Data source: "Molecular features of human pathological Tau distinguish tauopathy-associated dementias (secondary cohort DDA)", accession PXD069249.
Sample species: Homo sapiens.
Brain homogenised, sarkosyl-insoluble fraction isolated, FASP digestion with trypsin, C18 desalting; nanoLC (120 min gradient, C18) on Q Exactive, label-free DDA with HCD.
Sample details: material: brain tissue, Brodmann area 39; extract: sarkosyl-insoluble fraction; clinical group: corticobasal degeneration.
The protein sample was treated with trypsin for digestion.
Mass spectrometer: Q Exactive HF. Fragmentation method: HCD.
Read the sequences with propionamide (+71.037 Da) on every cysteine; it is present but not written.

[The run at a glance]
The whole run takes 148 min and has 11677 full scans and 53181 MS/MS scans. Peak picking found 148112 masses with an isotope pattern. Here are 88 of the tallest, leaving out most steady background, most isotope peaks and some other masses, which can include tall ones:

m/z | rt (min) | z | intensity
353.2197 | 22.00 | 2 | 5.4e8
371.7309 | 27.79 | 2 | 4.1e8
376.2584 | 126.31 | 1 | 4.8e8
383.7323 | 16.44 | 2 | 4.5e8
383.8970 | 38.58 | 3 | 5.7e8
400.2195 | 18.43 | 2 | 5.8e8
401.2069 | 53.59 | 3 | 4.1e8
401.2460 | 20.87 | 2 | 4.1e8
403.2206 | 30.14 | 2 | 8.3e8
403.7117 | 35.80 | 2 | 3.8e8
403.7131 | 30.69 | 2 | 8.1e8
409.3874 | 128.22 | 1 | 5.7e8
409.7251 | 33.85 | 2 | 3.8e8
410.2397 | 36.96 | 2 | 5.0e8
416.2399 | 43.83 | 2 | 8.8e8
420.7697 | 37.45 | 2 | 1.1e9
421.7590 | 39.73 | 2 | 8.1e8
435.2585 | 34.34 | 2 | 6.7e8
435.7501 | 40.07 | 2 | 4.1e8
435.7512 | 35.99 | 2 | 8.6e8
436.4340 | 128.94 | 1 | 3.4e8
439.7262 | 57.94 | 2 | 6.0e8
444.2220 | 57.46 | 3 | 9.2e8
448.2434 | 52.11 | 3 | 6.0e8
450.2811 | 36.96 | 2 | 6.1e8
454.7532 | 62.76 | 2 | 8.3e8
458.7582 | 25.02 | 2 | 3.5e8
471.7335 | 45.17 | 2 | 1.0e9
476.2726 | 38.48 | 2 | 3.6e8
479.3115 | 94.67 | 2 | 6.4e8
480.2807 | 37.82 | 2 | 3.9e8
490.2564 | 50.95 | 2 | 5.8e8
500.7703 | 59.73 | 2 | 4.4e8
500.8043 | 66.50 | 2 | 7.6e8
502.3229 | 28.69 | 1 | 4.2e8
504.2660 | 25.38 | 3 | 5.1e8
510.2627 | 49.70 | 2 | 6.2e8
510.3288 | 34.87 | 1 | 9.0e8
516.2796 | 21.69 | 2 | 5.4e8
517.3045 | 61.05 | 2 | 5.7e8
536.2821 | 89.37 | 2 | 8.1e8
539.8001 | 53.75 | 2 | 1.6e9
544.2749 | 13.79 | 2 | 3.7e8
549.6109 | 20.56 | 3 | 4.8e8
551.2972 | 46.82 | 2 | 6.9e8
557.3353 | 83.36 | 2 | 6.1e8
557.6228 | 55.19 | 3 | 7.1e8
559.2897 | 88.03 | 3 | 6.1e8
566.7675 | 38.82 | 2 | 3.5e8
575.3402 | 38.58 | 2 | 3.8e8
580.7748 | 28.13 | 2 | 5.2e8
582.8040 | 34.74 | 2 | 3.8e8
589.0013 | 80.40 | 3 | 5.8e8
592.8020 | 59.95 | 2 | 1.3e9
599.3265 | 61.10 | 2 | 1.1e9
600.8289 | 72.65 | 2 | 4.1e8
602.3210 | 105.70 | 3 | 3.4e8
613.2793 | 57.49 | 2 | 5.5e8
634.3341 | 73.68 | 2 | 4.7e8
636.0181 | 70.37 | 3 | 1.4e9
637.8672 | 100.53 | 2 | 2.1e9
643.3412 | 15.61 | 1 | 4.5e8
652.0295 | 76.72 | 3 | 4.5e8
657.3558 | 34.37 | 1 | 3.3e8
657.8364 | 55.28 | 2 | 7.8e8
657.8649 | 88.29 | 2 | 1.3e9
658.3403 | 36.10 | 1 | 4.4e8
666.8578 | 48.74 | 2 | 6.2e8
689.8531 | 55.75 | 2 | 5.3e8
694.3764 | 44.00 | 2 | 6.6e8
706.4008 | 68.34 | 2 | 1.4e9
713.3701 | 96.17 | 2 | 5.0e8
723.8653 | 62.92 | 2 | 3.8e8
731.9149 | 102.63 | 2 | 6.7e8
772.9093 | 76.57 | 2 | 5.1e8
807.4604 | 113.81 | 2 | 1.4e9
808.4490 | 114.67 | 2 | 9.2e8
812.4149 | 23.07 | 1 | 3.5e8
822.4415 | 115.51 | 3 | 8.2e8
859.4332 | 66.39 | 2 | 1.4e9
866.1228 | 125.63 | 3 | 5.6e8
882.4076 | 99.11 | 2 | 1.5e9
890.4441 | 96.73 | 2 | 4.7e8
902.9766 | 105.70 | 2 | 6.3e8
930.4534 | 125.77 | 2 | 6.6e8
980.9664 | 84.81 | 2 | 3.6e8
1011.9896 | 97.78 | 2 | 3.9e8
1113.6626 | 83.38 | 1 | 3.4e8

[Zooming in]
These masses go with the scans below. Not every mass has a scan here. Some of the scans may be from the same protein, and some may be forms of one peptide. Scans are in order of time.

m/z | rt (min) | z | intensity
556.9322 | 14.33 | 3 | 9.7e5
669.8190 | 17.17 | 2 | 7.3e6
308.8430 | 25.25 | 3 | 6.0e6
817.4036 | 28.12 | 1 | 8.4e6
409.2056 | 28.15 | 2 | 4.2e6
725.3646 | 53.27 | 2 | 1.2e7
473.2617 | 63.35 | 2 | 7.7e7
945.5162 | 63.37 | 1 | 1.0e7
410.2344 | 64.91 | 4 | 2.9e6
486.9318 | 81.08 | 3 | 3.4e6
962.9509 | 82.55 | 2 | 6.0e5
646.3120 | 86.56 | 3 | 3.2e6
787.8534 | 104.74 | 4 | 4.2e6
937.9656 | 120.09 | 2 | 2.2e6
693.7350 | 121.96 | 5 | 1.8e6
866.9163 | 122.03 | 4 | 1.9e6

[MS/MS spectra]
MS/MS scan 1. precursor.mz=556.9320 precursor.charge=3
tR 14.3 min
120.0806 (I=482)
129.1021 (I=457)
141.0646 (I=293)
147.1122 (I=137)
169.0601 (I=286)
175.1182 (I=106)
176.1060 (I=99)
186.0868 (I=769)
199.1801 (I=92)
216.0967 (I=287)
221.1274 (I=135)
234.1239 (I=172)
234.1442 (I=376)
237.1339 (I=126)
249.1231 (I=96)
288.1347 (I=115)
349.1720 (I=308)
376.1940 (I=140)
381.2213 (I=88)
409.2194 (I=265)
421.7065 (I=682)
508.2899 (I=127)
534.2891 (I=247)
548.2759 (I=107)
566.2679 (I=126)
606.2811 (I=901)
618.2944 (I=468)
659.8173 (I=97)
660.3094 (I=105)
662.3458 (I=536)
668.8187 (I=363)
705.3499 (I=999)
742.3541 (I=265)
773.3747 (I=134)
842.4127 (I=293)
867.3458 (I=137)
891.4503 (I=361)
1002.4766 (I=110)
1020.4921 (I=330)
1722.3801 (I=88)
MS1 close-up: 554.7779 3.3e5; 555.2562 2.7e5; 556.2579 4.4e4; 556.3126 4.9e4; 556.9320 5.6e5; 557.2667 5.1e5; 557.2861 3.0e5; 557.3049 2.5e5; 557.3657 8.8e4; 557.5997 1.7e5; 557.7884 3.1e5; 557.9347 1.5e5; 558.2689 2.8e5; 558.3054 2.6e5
Candidate: ANFTSQETQGAGKN[Deamidated]SK
Match probability: 99%
Fragment assignments: 120.0806 [immonium F], 129.1021 [y1-H2O], 147.1122 [y1], 169.0601 [b2-NH3], 186.0868 [b2], 216.0967 [SQ internal], 221.1274 [FT-CO internal], 234.1442 [y2], 249.1231 [FT internal], 349.1720 [y3], 534.2891 [y5], 566.2679 [y11-NH3++], 618.2944 [y12++], 659.8173 [y13-H2O++], 660.3094 [y13-NH3++], 662.3458 [y7], 668.8187 [y13++], 742.3541 [y14++], 773.3747 [y8-NH3], 891.4503 [y9], 1002.4766 [y10-H2O], 1020.4921 [y10]

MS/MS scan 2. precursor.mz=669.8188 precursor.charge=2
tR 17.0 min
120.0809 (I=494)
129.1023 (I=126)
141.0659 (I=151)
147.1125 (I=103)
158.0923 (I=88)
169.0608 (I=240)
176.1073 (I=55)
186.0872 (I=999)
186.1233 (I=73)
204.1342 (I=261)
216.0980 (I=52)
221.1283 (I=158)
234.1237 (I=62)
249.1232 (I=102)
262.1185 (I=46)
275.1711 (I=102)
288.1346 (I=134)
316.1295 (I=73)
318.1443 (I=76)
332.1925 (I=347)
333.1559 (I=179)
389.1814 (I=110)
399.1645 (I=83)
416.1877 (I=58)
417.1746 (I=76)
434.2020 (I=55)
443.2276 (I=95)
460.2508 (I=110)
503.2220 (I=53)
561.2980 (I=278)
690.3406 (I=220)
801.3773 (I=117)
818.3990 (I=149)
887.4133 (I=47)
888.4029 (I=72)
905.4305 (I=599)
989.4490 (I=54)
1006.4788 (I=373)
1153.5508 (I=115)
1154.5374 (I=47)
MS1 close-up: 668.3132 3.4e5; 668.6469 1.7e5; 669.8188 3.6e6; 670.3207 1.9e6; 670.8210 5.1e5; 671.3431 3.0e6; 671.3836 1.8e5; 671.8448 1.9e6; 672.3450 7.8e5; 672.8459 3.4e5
Relative to scan 1, this peptide measures about 330.15 Da lighter. The peaks in common include scan 1's b2 and y1. Moved by the same mass: that scan's y5 to 204.1342 (y2 here), y7 to 332.1925 (y4 here), y9 to 561.2980 (y6 here), y10 to 690.3406 (y7 here).
Candidate: ANFTSQETQGAGK
Match probability: 99%
Fragment assignments: 120.0809 [immonium F], 129.1023 [y1-H2O], 147.1125 [y1], 158.0923 [a2], 169.0608 [b2-NH3], 186.0872 [b2], 186.1233 [y2-H2O], 204.1342 [y2], 216.0980 [SQ internal], 221.1283 [FT-CO internal], 234.1237 [NF-CO internal], 249.1232 [FT internal], 262.1185 [NF internal], 275.1711 [y3], 316.1295 [b3-NH3], 332.1925 [y4], 333.1559 [b3], 416.1877 [b4-H2O], 417.1746 [b4-NH3], 434.2020 [b4], 443.2276 [y5-NH3], 460.2508 [y5], 503.2220 [b5-H2O], 561.2980 [y6], 690.3406 [y7], 801.3773 [y8-NH3], 818.3990 [y8], 887.4133 [y9-H2O], 888.4029 [y9-NH3], 905.4305 [y9], 1006.4788 [y10], 1153.5508 [y11]

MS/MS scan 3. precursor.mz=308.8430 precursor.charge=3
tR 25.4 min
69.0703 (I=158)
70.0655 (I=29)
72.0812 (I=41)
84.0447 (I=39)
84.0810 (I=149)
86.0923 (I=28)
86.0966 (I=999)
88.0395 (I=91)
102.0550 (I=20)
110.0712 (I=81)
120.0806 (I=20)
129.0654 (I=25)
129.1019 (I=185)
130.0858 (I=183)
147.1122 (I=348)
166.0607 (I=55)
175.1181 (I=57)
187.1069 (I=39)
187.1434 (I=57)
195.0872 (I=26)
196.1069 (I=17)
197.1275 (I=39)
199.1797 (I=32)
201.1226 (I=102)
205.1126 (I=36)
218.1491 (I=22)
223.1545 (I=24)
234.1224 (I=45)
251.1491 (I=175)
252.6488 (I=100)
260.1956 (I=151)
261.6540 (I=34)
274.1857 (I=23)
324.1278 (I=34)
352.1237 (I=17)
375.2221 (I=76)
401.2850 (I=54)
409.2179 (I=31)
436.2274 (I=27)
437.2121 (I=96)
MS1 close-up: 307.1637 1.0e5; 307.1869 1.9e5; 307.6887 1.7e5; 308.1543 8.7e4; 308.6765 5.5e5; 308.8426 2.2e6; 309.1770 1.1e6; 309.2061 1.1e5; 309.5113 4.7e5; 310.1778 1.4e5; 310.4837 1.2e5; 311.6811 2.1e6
Candidate: IHGEIDIK
Match probability: 99%
Fragment assignments: 84.0447 [immonium E-H2O], 84.0810 [immonium K-NH3], 86.0966 [immonium L/I], 88.0395 [immonium D], 102.0550 [immonium E], 110.0712 [immonium H], 129.1019 [y1-H2O], 130.0858 [y1-NH3], 147.1122 [y1], 195.0872 [HG internal], 223.1545 [a2], 251.1491 [b2], 260.1956 [y2], 324.1278 [HGE internal], 375.2221 [y3], 409.2179 [a4], 437.2121 [b4]

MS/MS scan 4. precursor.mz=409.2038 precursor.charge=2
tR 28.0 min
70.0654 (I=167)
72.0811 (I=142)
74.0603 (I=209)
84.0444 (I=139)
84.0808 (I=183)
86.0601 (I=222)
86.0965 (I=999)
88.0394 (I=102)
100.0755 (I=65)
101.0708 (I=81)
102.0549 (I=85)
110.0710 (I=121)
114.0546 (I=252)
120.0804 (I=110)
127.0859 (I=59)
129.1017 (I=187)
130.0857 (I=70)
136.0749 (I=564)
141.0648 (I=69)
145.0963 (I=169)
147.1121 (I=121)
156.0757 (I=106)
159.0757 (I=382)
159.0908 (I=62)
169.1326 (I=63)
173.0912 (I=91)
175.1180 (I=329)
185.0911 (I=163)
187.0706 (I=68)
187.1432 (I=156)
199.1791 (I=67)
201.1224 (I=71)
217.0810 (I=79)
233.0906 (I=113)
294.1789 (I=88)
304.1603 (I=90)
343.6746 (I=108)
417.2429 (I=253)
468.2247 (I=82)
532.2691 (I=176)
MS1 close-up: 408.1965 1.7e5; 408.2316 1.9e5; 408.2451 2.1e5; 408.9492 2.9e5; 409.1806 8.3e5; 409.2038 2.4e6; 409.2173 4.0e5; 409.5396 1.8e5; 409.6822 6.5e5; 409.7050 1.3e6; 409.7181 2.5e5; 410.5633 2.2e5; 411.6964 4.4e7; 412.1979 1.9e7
Candidate: [Acetyl]-AATDLER
Match probability: 99%
Fragment assignments: 74.0603 [immonium T], 84.0444 [immonium E-H2O], 86.0601 [a1], 86.0965 [immonium L/I], 88.0394 [immonium D], 102.0549 [immonium E], 114.0546 [b1], 175.1180 [y1], 185.0911 [b2], 304.1603 [y2], 343.6746 [y6-H2O++], 417.2429 [y3], 532.2691 [y4]

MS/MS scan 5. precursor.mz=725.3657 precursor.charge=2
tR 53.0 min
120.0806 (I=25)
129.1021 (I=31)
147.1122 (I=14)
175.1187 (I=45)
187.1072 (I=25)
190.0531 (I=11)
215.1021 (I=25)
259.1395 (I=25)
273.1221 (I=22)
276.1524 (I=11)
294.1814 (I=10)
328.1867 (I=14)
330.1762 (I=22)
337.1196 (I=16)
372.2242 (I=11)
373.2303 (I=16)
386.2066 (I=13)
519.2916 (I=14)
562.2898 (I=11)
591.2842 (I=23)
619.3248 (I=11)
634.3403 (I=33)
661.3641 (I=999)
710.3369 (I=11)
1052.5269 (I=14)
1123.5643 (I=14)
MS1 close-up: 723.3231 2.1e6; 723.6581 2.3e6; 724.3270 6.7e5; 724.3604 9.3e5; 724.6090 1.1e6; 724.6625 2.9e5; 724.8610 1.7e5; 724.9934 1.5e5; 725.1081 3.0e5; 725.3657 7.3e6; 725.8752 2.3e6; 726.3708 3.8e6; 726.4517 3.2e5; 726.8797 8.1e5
Candidate: KSENKENETLEK via the M+1 peak
Match probability: 75%
Not ruled out: something unlisted (confidence 25%)
Fragment assignments: 129.1021 [y1-H2O], 147.1122 [y1], 276.1524 [y2], 619.3248 [y5]

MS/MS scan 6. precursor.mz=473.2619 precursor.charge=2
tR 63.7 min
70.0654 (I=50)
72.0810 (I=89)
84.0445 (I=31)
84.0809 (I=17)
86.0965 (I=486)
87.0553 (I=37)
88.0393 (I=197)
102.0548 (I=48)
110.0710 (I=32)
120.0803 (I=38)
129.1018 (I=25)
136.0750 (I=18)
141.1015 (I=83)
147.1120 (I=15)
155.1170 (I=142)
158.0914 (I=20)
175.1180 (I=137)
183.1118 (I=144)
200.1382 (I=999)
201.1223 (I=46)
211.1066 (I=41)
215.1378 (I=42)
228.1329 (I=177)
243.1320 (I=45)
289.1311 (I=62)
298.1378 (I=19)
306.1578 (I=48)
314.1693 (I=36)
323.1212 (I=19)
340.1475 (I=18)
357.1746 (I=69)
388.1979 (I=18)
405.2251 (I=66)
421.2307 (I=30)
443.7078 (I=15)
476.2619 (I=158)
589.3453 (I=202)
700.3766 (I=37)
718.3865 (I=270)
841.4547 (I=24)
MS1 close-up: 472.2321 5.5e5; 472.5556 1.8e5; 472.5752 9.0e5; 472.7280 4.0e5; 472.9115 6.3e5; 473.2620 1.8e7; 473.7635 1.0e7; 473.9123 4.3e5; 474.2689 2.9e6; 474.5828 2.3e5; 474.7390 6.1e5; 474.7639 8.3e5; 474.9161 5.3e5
Candidate: NIELAVMR
Match probability: 99%
Fragment assignments: 72.0810 [immonium V], 84.0445 [immonium E-H2O], 86.0965 [immonium L/I], 87.0553 [a1], 102.0548 [immonium E], 158.0914 [y1-NH3], 175.1180 [y1], 200.1382 [a2], 211.1066 [b2-NH3], 215.1378 [IE-CO internal], 228.1329 [b2], 243.1320 [IE internal], 289.1311 [y2-NH3], 306.1578 [y2], 314.1693 [ELA internal], 340.1475 [b3-NH3], 357.1746 [b3], 388.1979 [y3-NH3], 405.2251 [y3], 476.2619 [y4], 589.3453 [y5], 700.3766 [y6-H2O], 718.3865 [y6]

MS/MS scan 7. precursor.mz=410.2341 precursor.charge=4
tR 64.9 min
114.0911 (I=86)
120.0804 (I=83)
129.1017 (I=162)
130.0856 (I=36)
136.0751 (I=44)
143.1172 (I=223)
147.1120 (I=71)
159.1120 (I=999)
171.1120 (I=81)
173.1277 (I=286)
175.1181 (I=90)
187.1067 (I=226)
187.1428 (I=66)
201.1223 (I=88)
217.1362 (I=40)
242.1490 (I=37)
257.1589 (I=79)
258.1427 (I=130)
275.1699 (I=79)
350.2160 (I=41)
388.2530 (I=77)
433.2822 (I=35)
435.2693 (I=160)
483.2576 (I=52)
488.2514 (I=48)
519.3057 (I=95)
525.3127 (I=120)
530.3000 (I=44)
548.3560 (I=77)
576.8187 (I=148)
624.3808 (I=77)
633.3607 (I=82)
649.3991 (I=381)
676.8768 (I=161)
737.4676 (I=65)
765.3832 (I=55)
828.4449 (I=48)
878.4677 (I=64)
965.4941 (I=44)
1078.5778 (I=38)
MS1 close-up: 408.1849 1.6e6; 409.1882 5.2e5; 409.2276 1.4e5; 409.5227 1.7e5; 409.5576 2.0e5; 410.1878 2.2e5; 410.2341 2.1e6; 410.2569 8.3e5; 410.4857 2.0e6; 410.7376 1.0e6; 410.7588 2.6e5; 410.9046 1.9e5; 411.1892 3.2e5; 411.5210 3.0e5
Candidate: SVVSLDGDKLVHIQK
Match probability: 99%
Fragment assignments: 129.1017 [y1-H2O], 130.0856 [y1-NH3], 147.1120 [y1], 159.1120 [a2], 173.1277 [SL-CO internal], 187.1067 [b2], 201.1223 [SL internal], 242.1490 [IQ internal], 257.1589 [y2-H2O], 258.1427 [y2-NH3], 275.1699 [y2], 350.2160 [LVH internal], 388.2530 [y3], 433.2822 [y7++], 519.3057 [y9++], 525.3127 [y4], 576.8187 [y10++], 624.3808 [y5], 633.3607 [y11++], 676.8768 [y12++], 737.4676 [y6]

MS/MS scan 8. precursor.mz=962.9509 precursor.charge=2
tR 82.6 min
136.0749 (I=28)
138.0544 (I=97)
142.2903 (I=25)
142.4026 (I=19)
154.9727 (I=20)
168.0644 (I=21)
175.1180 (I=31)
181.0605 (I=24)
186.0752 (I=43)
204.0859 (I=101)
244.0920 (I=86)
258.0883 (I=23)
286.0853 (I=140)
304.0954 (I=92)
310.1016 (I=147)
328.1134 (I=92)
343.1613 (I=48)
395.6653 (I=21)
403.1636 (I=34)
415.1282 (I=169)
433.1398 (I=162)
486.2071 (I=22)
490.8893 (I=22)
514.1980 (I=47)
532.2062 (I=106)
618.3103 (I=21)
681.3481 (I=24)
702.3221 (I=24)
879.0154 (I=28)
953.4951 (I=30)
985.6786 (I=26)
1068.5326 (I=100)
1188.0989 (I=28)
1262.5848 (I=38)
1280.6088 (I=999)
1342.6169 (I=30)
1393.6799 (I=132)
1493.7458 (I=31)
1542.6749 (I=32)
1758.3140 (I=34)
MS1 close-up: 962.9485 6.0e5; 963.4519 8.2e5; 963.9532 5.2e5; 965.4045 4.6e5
Candidate: ECEVLPDDTVSTLYNR
Match probability: 90%
Fragment assignments: 136.0749 [immonium Y], 175.1180 [y1], 286.0853 [b2-H2O], 304.0954 [b2], 328.1134 [PDD internal], 403.1636 [CEV internal], 415.1282 [b3-H2O], 433.1398 [b3], 514.1980 [b4-H2O], 532.2062 [b4], 953.4951 [y8], 1068.5326 [y9], 1262.5848 [y11-H2O], 1280.6088 [y11], 1393.6799 [y12]

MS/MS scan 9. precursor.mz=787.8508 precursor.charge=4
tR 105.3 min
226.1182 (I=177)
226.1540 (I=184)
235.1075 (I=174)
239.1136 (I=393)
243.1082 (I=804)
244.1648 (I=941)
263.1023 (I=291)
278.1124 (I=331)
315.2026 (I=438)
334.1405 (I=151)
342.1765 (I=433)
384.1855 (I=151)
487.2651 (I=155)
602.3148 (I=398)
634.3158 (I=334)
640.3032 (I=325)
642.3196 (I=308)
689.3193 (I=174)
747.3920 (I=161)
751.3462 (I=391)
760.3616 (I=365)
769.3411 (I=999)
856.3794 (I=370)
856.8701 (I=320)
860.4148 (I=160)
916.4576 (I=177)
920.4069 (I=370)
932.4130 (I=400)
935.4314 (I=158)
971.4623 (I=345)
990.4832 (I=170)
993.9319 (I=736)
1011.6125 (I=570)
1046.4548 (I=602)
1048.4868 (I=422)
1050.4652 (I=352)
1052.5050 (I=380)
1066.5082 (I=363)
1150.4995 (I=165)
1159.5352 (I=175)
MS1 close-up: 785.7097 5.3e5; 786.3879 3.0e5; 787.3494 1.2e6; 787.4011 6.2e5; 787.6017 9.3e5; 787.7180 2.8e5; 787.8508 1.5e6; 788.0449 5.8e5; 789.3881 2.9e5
Candidate: none found

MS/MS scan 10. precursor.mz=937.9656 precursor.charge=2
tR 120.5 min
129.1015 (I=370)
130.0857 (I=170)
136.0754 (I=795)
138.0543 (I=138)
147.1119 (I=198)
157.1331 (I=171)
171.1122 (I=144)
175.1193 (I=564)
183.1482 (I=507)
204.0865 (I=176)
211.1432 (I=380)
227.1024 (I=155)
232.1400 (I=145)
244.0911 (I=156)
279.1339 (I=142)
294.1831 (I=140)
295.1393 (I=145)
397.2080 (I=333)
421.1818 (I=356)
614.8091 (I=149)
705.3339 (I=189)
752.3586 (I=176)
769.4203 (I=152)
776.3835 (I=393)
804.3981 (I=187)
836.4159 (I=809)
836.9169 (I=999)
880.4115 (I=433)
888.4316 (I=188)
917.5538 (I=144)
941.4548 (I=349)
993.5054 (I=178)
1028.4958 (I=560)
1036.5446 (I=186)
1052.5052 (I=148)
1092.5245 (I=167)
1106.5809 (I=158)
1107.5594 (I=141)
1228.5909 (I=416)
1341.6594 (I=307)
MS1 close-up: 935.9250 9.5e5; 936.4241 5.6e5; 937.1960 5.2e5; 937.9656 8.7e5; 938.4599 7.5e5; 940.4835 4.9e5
Candidate: unidentified

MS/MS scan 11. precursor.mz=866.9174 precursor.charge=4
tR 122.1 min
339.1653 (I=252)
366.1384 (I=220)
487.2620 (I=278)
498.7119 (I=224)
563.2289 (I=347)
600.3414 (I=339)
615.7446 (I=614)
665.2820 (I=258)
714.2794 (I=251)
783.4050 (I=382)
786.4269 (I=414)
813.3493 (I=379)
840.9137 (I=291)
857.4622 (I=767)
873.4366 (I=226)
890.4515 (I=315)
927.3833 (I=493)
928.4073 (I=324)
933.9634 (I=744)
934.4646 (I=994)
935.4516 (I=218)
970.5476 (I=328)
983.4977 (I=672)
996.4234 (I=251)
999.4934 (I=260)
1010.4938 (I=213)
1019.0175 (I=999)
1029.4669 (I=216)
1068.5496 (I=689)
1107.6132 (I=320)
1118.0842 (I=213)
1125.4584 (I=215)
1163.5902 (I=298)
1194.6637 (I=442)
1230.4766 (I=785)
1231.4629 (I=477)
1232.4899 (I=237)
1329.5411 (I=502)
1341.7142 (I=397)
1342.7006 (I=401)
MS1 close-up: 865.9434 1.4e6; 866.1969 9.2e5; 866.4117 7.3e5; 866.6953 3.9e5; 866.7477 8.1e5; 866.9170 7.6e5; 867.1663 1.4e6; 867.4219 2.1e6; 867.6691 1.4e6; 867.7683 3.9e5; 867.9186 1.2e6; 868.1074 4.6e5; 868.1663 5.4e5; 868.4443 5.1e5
Candidate: ANEFHDVNCEVVAVSVDSHFSHLAWINTPR
Match probability: 99%
Fragment assignments: 487.2620 [y4], 600.3414 [y5], 615.7446 [b10++], 665.2820 [b11++], 714.2794 [b6], 783.4050 [y13++], 786.4269 [y6], 813.3493 [b7], 840.9137 [y14++], 857.4622 [y7], 890.4515 [y15++], 927.3833 [b8], 933.9634 [y16++], 934.4646 [y16++ 13C], 970.5476 [y8], 983.4977 [y17++], 1010.4938 [y18-NH3++], 1019.0175 [y18++], 1068.5496 [y19++], 1107.6132 [y9], 1118.0842 [y20++], 1230.4766 [b10], 1329.5411 [b11], 1341.7142 [y11]

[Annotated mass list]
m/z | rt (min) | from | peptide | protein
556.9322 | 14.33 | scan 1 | ANFTSQETQGAGKN[Deamidated]SK | BCAS1
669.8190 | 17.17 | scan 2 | ANFTSQETQGAGK | BCAS1
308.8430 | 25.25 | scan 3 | IHGEIDIK | SYN1
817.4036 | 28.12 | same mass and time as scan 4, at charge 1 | [Acetyl]-AATDLER | SEPTIN8
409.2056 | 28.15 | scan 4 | [Acetyl]-AATDLER | SEPTIN8
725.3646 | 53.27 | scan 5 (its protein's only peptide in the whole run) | KSENKENETLEK via the M+1 peak (uncertain) | UNC80, if the peptide is right (rests on one peptide)
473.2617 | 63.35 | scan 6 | NIELAVMR | PSMA7
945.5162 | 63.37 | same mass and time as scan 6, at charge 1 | NIELAVMR | PSMA7
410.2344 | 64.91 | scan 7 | SVVSLDGDKLVHIQK | FABP7
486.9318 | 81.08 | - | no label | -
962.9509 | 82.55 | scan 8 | ECEVLPDDTVSTLYNR | ALDH1L1
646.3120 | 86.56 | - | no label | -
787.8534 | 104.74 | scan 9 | no label | -
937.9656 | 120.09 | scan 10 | no label | -
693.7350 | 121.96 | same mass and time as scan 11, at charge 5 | ANEFHDVNCEVVAVSVDSHFSHLAWINTPR | PRDX3
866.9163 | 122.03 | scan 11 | ANEFHDVNCEVVAVSVDSHFSHLAWINTPR | PRDX3

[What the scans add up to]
- Scans 1 and 2: 2 peptides of Breast carcinoma-amplified sequence 1 (BCAS1, O75363). These scans cover residues 326-341 of its 584 residues.